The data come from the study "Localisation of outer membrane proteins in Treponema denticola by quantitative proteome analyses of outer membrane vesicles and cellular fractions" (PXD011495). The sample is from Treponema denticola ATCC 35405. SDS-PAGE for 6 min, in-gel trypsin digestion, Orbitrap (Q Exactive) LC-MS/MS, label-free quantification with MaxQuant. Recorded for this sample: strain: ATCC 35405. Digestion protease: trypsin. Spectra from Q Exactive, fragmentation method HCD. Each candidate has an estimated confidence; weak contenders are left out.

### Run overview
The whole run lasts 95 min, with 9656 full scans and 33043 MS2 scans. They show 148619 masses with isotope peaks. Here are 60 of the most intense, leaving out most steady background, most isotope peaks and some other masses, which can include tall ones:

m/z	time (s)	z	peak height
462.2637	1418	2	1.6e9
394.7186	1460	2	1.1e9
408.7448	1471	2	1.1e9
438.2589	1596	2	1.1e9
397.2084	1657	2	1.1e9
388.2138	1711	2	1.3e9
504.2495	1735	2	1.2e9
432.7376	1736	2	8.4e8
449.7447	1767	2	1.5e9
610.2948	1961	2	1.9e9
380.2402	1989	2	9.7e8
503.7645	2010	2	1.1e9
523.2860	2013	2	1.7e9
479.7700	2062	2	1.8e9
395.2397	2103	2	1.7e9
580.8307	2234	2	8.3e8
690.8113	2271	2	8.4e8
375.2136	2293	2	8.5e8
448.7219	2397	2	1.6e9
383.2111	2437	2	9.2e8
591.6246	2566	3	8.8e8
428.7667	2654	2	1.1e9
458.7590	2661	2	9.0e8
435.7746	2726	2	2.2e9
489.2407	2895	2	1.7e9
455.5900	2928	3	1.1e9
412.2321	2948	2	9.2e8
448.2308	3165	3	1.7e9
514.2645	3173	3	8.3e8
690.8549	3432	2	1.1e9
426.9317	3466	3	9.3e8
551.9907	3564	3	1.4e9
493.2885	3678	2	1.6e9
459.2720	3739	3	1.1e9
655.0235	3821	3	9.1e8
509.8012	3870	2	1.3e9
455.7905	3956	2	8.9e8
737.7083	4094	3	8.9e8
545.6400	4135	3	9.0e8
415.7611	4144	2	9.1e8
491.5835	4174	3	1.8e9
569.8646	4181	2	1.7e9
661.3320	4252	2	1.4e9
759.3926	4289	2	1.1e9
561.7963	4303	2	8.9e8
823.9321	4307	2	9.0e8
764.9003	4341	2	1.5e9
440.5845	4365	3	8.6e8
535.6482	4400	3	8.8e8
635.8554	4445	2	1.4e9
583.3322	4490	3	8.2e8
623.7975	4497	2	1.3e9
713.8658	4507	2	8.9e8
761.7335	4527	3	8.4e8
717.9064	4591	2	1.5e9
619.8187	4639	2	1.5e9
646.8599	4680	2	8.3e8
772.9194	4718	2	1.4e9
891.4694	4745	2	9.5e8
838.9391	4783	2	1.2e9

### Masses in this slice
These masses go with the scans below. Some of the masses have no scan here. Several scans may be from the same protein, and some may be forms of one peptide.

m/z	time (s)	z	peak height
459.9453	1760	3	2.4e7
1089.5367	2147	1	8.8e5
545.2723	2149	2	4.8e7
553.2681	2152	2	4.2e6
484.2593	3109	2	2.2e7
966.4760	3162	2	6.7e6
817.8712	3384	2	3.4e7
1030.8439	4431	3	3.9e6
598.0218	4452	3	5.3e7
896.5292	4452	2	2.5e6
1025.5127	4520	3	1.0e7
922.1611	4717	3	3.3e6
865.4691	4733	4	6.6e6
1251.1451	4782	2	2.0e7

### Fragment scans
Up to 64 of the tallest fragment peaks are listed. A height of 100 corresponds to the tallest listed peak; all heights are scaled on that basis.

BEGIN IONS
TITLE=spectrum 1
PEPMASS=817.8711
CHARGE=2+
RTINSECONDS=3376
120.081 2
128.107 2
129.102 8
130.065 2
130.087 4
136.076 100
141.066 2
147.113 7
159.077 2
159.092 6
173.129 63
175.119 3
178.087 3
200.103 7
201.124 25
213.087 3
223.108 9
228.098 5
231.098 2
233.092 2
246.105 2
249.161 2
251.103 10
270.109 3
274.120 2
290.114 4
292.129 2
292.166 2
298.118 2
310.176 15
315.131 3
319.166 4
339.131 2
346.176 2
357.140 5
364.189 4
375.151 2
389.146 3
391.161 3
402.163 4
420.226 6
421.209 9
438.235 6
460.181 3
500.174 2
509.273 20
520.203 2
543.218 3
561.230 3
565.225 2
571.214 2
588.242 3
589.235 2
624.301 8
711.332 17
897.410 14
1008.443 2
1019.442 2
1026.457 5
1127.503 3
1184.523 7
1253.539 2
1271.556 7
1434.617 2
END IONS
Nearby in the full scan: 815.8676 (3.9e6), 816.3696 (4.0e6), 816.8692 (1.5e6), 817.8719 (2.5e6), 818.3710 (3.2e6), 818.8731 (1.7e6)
Interpretation: SLYSGTEWSDAQYK (confidence 99%)
Protein: Metalloprotease TldD/E C-terminal domain-containing protein (TDE_2405, Q73JL3)
Fragment annotation: 129.102 (y1-H2O), 130.087 (y1-NH3), 136.076 (imm. Y), 141.066 (internal-GT-H2O), 147.113 (y1), 159.077 (internal-GT), 159.092 (imm. W), 173.129 (a2), 200.103 (internal-AQ), 201.124 (b2), 213.087 (internal-TE-H2O), 223.108 (internal-YS-CO), 231.098 (internal-TE), 233.092 (internal-YS-H2O), 251.103 (internal-YS), 274.120 (internal-WS), 292.129 (internal-QY), 292.166 (y2-H2O), 310.176 (y2), 315.131 (internal-DAQ), 346.176 (b3-H2O), 364.189 (b3), 375.151 (internal-SGTE), 389.146 (internal-WSD), 402.163 (internal-SDAQ), 420.226 (y3-H2O), 421.209 (y3-NH3), 438.235 (y3), 460.181 (internal-WSDA), 509.273 (y4), 624.301 (y5), 711.332 (y6), 897.410 (y7), 1008.443 (y8-H2O), 1026.457 (y8), 1127.503 (y9), 1184.523 (y10), 1253.539 (y11-H2O), 1271.556 (y11), 1434.617 (y12)

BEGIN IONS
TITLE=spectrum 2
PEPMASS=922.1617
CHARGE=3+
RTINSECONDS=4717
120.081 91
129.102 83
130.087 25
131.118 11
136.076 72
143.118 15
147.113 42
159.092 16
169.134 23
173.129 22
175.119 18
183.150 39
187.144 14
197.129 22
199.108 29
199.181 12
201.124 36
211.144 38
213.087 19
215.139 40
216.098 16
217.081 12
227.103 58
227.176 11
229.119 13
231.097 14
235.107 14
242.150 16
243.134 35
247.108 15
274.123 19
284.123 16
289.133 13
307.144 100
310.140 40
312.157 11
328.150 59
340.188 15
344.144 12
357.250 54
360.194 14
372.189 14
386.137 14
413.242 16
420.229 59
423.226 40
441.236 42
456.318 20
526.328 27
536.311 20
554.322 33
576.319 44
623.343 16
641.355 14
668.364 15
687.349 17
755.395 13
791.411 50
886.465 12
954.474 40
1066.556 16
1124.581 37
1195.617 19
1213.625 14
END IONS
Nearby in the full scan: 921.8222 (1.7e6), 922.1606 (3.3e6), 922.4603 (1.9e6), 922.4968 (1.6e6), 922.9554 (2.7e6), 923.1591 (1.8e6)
Interpretation: IPETILSPVKDLDFAGLYSQGVIC(cam)K isolated at M+1 (confidence 98%)
Protein: Metalloprotease TldD/E C-terminal domain-containing protein (TDE_2405, Q73JL3)
Fragment annotation: 120.081 (imm. F), 129.102 (y1-H2O), 130.087 (y1-NH3), 136.076 (imm. Y), 147.113 (y1), 169.134 (internal-PV-CO), 173.129 (internal-LS-CO), 183.150 (a2), 187.144 (internal-TI-CO), 197.129 (internal-PV), 199.108 (internal-PE-CO), 199.181 (internal-IL-CO), 201.124 (internal-LS), 211.144 (b2), 213.087 (internal-ET-H2O), 215.139 (internal-TI), 216.098 (internal-SQ), 227.103 (internal-PE), 227.176 (internal-IL), 229.119 (internal-DL), 231.097 (internal-ET), 242.150 (internal-AGL), 274.123 (internal-IC(cam)), 289.133 (y2-H2O), 307.144 (y2), 310.140 (internal-PET-H2O), 328.150 (internal-PET), 340.188 (b3), 344.144 (internal-DLD), 372.189 (internal-SQGV), 413.242 (a4), 420.229 (y3), 423.226 (b4-H2O), 441.236 (b4), 526.328 (a5), 536.311 (b5-H2O), 554.322 (b5), 576.319 (y5), 641.355 (internal-PETILS), 668.364 (internal-PVKDLD), 687.349 (y6-NH3), 791.411 (y7), 954.474 (y8), 1124.581 (y10), 1195.617 (y11)

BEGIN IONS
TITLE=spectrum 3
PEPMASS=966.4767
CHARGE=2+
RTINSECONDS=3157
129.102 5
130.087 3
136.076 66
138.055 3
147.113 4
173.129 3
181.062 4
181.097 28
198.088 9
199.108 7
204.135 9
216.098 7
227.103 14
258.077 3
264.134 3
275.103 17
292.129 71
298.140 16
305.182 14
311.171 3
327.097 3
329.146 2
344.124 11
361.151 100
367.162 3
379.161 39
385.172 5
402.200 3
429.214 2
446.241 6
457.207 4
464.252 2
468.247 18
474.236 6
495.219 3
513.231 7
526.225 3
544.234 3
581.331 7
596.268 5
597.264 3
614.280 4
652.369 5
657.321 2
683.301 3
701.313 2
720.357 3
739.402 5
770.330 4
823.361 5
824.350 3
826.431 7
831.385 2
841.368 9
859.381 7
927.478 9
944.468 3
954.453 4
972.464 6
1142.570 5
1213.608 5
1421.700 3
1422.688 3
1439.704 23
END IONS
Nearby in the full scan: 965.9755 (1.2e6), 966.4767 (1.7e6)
Interpretation: YQSIPEASQTSSAIYTGK isolated at M+1 (confidence 99%)
Protein: Metalloprotease TldD/E C-terminal domain-containing protein (TDE_2405, Q73JL3)
Fragment annotation: 129.102 (y1-H2O), 130.087 (y1-NH3), 136.076 (imm. Y), 147.113 (y1), 198.088 (internal-QS-H2O), 199.108 (internal-PE-CO), 204.135 (y2), 216.098 (internal-QS), 227.103 (internal-PE), 264.134 (a2), 275.103 (b2-NH3), 292.129 (b2), 298.140 (internal-PEA), 305.182 (y3), 361.151 (b3-H2O), 379.161 (b3), 385.172 (internal-PEAS), 468.247 (y4), 474.236 (b4-H2O), 513.231 (internal-PEASQ), 581.331 (y5), 614.280 (internal-PEASQT), 652.369 (y6), 701.313 (b6-NH3), 720.357 (y14++), 739.402 (y7), 826.431 (y8), 859.381 (b8-NH3), 927.478 (y9), 1142.570 (y11), 1213.608 (y12), 1421.700 (y14-H2O), 1422.688 (y14-NH3), 1439.704 (y14)

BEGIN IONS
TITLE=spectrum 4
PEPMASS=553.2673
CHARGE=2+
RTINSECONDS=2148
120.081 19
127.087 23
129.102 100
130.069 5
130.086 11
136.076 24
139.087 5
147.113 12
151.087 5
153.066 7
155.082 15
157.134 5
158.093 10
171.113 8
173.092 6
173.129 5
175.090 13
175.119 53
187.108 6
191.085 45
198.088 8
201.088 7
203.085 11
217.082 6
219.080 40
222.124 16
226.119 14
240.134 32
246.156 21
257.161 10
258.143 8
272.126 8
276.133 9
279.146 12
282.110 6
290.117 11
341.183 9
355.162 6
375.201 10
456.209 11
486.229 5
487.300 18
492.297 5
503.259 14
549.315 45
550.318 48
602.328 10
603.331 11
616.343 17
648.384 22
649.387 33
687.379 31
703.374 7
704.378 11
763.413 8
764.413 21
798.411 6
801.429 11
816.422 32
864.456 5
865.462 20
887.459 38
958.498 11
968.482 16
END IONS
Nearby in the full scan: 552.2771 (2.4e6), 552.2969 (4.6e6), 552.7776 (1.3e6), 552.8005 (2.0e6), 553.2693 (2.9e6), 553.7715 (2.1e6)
Interpretation: M(ox)AAEALQEAR (confidence 99%)
Protein: Metalloprotease TldD/E C-terminal domain-containing protein (TDE_2405, Q73JL3)
Fragment annotation: 155.082 (b2-CH4SO), 158.093 (y1-NH3), 175.119 (y1), 191.085 (a2), 219.080 (b2), 226.119 (b3-CH4SO), 246.156 (y2), 272.126 (internal-AAE), 290.117 (b3), 355.162 (b4-CH4SO), 375.201 (y3), 486.229 (y4-NH3), 503.259 (y4), 616.343 (y5), 687.379 (y6), 798.411 (y7-H2O), 816.422 (y7), 887.459 (y8), 958.498 (y9)

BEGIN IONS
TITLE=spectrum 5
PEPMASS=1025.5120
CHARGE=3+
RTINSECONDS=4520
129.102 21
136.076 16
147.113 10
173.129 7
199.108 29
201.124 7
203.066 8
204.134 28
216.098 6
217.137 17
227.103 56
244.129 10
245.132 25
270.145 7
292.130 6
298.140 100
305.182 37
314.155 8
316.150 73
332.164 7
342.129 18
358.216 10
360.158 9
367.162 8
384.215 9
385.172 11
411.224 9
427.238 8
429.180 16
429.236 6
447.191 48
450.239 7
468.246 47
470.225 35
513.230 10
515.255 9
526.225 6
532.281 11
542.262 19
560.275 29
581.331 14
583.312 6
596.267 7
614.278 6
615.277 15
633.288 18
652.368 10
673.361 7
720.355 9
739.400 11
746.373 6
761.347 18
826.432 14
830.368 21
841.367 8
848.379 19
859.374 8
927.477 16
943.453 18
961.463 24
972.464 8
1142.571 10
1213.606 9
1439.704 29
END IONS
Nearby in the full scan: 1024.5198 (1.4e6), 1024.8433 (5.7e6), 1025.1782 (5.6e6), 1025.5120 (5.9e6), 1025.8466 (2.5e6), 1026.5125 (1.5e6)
Interpretation: DSIMLLPEDKYQSIPEASQTSSAIYTGK isolated at M+2 (confidence 99%)
Protein: Metalloprotease TldD/E C-terminal domain-containing protein (TDE_2405, Q73JL3)
Fragment annotation: 129.102 (y1-H2O), 136.076 (imm. Y), 147.113 (y1), 173.129 (internal-SI-CO), 199.108 (internal-PE-CO), 201.124 (internal-SI), 203.066 (b2), 204.134 (y2), 216.098 (internal-QS), 217.137 (internal-IM-CO), 227.103 (internal-PE), 244.129 (internal-DK), 245.132 (internal-IM), 292.130 (internal-YQ), 298.140 (b3-H2O), 305.182 (y3), 314.155 (internal-SIM-H2O), 316.150 (b3), 332.164 (internal-SIM), 342.129 (internal-PED), 358.216 (internal-IML), 385.172 (internal-PEAS), 411.224 (internal-IPEA), 429.180 (b4-H2O), 447.191 (b4), 450.239 (y4-H2O), 468.246 (y4), 470.225 (internal-PEDK), 513.230 (internal-PEASQ), 532.281 (a5), 542.262 (b5-H2O), 560.275 (b5), 581.331 (y5), 614.278 (internal-PEASQT), 615.277 (internal-PEASQT M+1), 633.288 (internal-PEDKY), 652.368 (y6), 673.361 (b6), 720.355 (y14++), 739.400 (y7), 761.347 (internal-PEDKYQ), 826.432 (y8), 927.477 (y9), 1142.571 (b10), 1213.606 (y12), 1439.704 (y14)

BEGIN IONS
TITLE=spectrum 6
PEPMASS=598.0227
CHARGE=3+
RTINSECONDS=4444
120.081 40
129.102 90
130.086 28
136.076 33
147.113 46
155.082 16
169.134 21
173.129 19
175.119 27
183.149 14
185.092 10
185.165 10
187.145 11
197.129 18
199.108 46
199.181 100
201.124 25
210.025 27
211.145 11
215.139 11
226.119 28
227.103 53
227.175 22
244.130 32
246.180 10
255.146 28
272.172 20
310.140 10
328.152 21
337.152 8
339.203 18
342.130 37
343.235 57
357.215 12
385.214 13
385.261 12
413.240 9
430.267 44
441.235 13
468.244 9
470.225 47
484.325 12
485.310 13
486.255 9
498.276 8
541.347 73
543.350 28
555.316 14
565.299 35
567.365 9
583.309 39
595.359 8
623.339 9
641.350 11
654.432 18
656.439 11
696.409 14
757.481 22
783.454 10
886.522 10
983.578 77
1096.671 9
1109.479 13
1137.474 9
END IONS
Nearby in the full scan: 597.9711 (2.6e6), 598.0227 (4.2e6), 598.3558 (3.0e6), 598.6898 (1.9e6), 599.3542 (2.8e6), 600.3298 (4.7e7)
Interpretation: LLPEDKIPETILSPVK (confidence 99%)
Protein: Metalloprotease TldD/E C-terminal domain-containing protein (TDE_2405, Q73JL3)
Fragment annotation: 129.102 (y1-H2O), 130.086 (y1-NH3), 147.113 (y1), 199.181 (a2), 227.175 (b2), 246.180 (y2), 310.140 (internal-PET-H2O), 328.152 (internal-PET), 342.130 (internal-PED), 343.235 (y3), 357.215 (internal-DKI), 413.240 (y4-NH3), 430.267 (y4), 441.235 (internal-IPET), 470.225 (internal-PEDK), 486.255 (internal-EDKI), 543.350 (y5), 583.309 (internal-PEDKI), 641.350 (internal-PETILS), 656.439 (y6), 757.481 (y7), 886.522 (y8), 983.578 (y9), 1096.671 (y10)

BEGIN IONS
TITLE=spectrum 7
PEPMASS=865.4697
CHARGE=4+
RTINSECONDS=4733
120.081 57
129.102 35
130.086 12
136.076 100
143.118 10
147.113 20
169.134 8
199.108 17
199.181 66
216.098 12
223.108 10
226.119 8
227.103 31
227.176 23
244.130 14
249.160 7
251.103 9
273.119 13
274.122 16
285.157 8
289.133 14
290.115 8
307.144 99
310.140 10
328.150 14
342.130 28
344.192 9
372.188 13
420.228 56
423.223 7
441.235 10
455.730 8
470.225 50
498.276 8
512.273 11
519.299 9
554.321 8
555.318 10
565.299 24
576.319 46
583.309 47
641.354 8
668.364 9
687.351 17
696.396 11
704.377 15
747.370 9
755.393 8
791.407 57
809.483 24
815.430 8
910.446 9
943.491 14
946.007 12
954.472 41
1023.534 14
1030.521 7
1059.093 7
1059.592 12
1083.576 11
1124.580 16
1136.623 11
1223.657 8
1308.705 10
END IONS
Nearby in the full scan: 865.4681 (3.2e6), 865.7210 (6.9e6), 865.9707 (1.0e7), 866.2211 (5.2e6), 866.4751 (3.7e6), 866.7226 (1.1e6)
Interpretation: LLPEDKIPETILSPVKDLDFAGLYSQGVIC(cam)K (confidence 90%)
Protein: Metalloprotease TldD/E C-terminal domain-containing protein (TDE_2405, Q73JL3)
Fragment annotation: 120.081 (imm. F), 129.102 (y1-H2O), 130.086 (y1-NH3), 136.076 (imm. Y), 147.113 (y1), 199.108 (internal-PE-CO), 199.181 (a2), 216.098 (internal-SQ), 223.108 (internal-YS-CO), 227.103 (internal-PE), 227.176 (b2), 244.130 (internal-DK), 251.103 (internal-YS), 273.119 (internal-SQG), 274.122 (internal-IC(cam)), 285.157 (internal-QGV), 289.133 (y2-H2O), 290.115 (y2-NH3), 307.144 (y2), 310.140 (internal-PET-H2O), 328.150 (internal-PET), 342.130 (internal-PED), 372.188 (internal-SQGV), 420.228 (y3), 441.235 (internal-IPET), 470.225 (internal-PEDK), 519.299 (y4), 554.321 (internal-PETIL), 576.319 (y5), 583.309 (internal-PEDKI), 641.354 (internal-PETILS), 668.364 (internal-PVKDLD), 687.351 (y6-NH3), 696.396 (b6), 704.377 (y6), 791.407 (y7), 809.483 (b7), 954.472 (y8), 1059.093 (b19++), 1059.592 (b19++ M+1), 1124.580 (y10), 1136.623 (b10)

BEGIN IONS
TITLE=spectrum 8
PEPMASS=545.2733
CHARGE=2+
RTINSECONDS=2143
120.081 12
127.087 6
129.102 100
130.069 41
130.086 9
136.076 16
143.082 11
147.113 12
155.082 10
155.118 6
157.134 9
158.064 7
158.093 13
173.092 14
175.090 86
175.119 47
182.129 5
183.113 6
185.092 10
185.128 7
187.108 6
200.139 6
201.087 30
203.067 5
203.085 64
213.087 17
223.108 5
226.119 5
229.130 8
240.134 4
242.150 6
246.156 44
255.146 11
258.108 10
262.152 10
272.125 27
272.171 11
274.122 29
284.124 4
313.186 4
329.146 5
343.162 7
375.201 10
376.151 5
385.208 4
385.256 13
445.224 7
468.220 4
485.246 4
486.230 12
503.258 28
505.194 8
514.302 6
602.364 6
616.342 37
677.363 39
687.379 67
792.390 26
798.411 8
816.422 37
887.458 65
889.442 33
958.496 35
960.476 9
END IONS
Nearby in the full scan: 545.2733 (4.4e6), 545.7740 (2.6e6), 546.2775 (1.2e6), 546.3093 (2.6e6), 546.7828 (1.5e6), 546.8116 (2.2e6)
Relative to scan 4, the neutral mass is about 15.99 Da lighter. The peaks in common include scan 4's y2, y3, y4, y5, y6, y7, y8 and y9. Shifted by that mass: that scan's b2 to 203.085, b3 to 274.122.
Interpretation: MAAEALQEAR (confidence 99%)
Protein: Metalloprotease TldD/E C-terminal domain-containing protein (TDE_2405, Q73JL3)
Fragment annotation: 143.082 (internal-AA), 157.134 (internal-AL-CO), 158.093 (y1-NH3), 173.092 (internal-AE-CO), 175.090 (a2), 175.119 (y1), 185.128 (internal-AL), 201.087 (internal-AE), 203.085 (b2), 229.130 (y2-NH3), 242.150 (internal-LQ), 246.156 (y2), 258.108 (internal-QE), 272.125 (internal-AAE), 274.122 (b3), 313.186 (internal-ALQ), 329.146 (internal-QEA), 343.162 (internal-AAEA), 375.201 (y3), 385.208 (internal-AEAL), 485.246 (y4-H2O), 486.230 (y4-NH3), 503.258 (y4), 616.342 (y5), 687.379 (y6), 798.411 (y7-H2O), 816.422 (y7), 887.458 (y8), 958.496 (y9)

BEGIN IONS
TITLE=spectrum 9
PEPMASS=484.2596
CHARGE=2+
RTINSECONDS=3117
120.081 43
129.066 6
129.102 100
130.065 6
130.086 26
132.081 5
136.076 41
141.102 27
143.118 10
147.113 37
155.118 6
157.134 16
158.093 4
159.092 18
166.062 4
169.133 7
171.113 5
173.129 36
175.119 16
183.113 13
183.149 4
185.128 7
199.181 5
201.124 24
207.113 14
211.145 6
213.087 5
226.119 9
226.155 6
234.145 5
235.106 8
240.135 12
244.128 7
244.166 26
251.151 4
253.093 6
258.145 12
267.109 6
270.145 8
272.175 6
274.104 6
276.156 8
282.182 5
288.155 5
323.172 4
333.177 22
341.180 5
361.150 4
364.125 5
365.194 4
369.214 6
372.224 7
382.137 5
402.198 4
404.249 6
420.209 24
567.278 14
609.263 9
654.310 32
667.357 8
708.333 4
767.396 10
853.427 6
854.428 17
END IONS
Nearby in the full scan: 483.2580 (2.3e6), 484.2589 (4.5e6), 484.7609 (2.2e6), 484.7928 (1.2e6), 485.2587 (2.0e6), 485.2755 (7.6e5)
Interpretation: ISISFSGEK (confidence 99%)
Protein: Metalloprotease TldD/E C-terminal domain-containing protein (TDE_2405, Q73JL3)
Fragment annotation: 120.081 (imm. F), 129.102 (y1-H2O), 130.086 (y1-NH3), 147.113 (y1), 173.129 (a2), 183.113 (b2-H2O), 201.124 (b2), 258.145 (y2-H2O), 270.145 (internal-SIS-H2O), 274.104 (internal-SGE), 276.156 (y2), 288.155 (internal-SIS), 333.177 (y3), 402.198 (y4-H2O), 420.209 (y4), 567.278 (y5), 654.310 (y6), 767.396 (y7), 854.428 (y8)

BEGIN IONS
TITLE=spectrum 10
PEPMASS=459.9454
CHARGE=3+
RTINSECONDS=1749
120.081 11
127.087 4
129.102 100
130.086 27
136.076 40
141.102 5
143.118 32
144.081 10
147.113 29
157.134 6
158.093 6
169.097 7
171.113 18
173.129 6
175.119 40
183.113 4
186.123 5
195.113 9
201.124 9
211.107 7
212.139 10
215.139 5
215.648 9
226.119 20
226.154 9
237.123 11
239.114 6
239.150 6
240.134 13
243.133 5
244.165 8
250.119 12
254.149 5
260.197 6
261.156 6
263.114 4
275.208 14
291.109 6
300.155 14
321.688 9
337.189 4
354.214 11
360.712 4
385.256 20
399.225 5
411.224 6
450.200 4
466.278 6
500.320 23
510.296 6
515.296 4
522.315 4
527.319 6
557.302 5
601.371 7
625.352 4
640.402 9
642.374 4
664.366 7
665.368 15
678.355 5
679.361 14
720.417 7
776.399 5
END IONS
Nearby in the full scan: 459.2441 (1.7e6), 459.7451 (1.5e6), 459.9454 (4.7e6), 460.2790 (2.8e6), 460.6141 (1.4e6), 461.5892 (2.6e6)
Interpretation: KGLEVLHTPQKK (confidence 99%)
Protein: Metalloprotease TldD/E C-terminal domain-containing protein (TDE_2405, Q73JL3)
Fragment annotation: 129.102 (y1-H2O), 130.086 (y1-NH3), 141.102 (b3-H2O++), 147.113 (y1), 169.097 (b2-NH3), 186.123 (b2), 275.208 (y2), 300.155 (internal-GLE), 354.214 (internal-PQK), 360.712 (y6-H2O++), 385.256 (y3-H2O), 399.225 (internal-GLEV), 411.224 (b4-NH3), 500.320 (y4), 510.296 (b5-NH3), 527.319 (b5), 601.371 (y5), 640.402 (b6), 720.417 (y6-H2O)

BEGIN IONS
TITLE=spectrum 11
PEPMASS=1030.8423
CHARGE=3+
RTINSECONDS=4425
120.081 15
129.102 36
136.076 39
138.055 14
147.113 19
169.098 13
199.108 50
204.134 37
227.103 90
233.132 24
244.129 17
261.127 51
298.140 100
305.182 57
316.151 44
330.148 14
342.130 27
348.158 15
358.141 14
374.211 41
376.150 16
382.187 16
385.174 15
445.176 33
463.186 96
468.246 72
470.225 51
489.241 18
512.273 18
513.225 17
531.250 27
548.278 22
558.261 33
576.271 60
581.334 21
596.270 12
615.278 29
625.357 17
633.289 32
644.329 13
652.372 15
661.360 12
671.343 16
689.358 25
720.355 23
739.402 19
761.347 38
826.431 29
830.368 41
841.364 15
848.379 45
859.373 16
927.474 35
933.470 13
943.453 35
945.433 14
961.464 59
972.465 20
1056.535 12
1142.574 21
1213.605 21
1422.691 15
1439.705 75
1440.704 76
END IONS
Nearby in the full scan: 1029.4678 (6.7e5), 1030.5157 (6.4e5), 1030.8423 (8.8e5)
Interpretation: DSIM(ox)LLPEDKYQSIPEASQTSSAIYTGK isolated at M+2 (confidence 98%)
Protein: Metalloprotease TldD/E C-terminal domain-containing protein (TDE_2405, Q73JL3)
Fragment annotation: 129.102 (y1-H2O), 136.076 (imm. Y), 147.113 (y1), 199.108 (internal-PE-CO), 204.134 (y2), 227.103 (internal-PE), 233.132 (internal-IM(ox)-CO), 244.129 (internal-DK), 261.127 (internal-IM(ox)), 298.140 (b3-H2O), 305.182 (y3), 316.151 (b3), 330.148 (internal-SIM(ox)-H2O), 342.130 (internal-PED), 348.158 (internal-SIM(ox)), 374.211 (internal-IM(ox)L), 385.174 (internal-PEAS), 445.176 (b4-H2O), 463.186 (b4), 468.246 (y4), 470.225 (internal-PEDK), 512.273 (b5-CH4SO), 548.278 (a5), 558.261 (b5-H2O), 576.271 (b5), 581.334 (y5), 625.357 (b6-CH4SO), 633.289 (internal-PEDKY), 652.372 (y6), 661.360 (a6), 671.343 (b6-H2O), 689.358 (b6), 720.355 (y14++), 739.402 (y7), 761.347 (internal-PEDKYQ), 826.431 (y8), 927.474 (y9), 1142.574 (y11), 1213.605 (y12), 1439.705 (y14), 1440.704 (y14 M+1)

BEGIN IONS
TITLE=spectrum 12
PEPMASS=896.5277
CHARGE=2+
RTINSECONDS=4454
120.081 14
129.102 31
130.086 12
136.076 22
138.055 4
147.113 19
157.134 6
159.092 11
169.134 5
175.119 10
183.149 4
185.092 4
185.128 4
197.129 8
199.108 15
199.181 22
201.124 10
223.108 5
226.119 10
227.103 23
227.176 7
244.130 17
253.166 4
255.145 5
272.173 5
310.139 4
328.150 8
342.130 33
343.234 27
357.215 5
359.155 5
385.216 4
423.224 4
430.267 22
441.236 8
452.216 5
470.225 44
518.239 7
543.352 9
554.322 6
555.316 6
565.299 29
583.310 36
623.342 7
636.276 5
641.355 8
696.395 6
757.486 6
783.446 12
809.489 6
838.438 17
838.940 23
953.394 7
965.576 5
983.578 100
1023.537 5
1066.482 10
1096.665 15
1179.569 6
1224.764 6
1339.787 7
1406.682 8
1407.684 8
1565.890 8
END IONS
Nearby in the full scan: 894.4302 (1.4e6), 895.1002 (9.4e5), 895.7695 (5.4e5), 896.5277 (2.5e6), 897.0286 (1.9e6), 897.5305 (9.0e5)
Same neutral mass as scan 6, at another charge and at about the same time. Shared peaks include that scan's b2, y1, y3, y4, y5, y7, y9 and y10.
Interpretation: LLPEDKIPETILSPVK (confidence 99%)
Protein: Metalloprotease TldD/E C-terminal domain-containing protein (TDE_2405, Q73JL3)
Fragment annotation: 129.102 (y1-H2O), 130.086 (y1-NH3), 147.113 (y1), 199.181 (a2), 227.176 (b2), 310.139 (internal-PET-H2O), 328.150 (internal-PET), 342.130 (internal-PED), 343.234 (y3), 357.215 (internal-DKI), 430.267 (y4), 441.236 (internal-IPET), 470.225 (internal-PEDK), 543.352 (y5), 554.322 (internal-PETIL), 583.310 (internal-PEDKI), 641.355 (internal-PETILS), 696.395 (b6), 757.486 (y7), 783.446 (y14++), 809.489 (b7), 965.576 (y9-H2O), 983.578 (y9), 1096.665 (y10), 1224.764 (y11), 1339.787 (y12), 1565.890 (y14)

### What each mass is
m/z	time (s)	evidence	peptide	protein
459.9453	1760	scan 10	KGLEVLHTPQKK	Metalloprotease TldD/E C-terminal domain-containing protein (Q73JL3)
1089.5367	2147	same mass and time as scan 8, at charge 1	MAAEALQEAR	Metalloprotease TldD/E C-terminal domain-containing protein (Q73JL3)
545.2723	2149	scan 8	MAAEALQEAR	Metalloprotease TldD/E C-terminal domain-containing protein (Q73JL3)
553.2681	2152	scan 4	M(ox)AAEALQEAR	Metalloprotease TldD/E C-terminal domain-containing protein (Q73JL3)
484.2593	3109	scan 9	ISISFSGEK	Metalloprotease TldD/E C-terminal domain-containing protein (Q73JL3)
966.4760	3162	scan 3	YQSIPEASQTSSAIYTGK isolated at M+1	Metalloprotease TldD/E C-terminal domain-containing protein (Q73JL3)
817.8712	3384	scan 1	SLYSGTEWSDAQYK	Metalloprotease TldD/E C-terminal domain-containing protein (Q73JL3)
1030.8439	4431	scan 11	DSIM(ox)LLPEDKYQSIPEASQTSSAIYTGK isolated at M+2	Metalloprotease TldD/E C-terminal domain-containing protein (Q73JL3)
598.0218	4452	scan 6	LLPEDKIPETILSPVK	Metalloprotease TldD/E C-terminal domain-containing protein (Q73JL3)
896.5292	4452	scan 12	LLPEDKIPETILSPVK	Metalloprotease TldD/E C-terminal domain-containing protein (Q73JL3)
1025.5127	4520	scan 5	DSIMLLPEDKYQSIPEASQTSSAIYTGK isolated at M+2	Metalloprotease TldD/E C-terminal domain-containing protein (Q73JL3)
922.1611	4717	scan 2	IPETILSPVKDLDFAGLYSQGVIC(cam)K isolated at M+1	Metalloprotease TldD/E C-terminal domain-containing protein (Q73JL3)
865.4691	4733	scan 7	LLPEDKIPETILSPVKDLDFAGLYSQGVIC(cam)K	Metalloprotease TldD/E C-terminal domain-containing protein (Q73JL3)
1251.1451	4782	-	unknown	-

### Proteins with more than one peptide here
- Scans 1, 2, 3, 4, 5, 6, 7, 8, 9, 10, 11 and 12: 9 peptides of Metalloprotease TldD/E C-terminal domain-containing protein (TDE_2405, Q73JL3). These scans cover residues 26-34, 83-151, 184-197 and 205-216 of its 444 residues.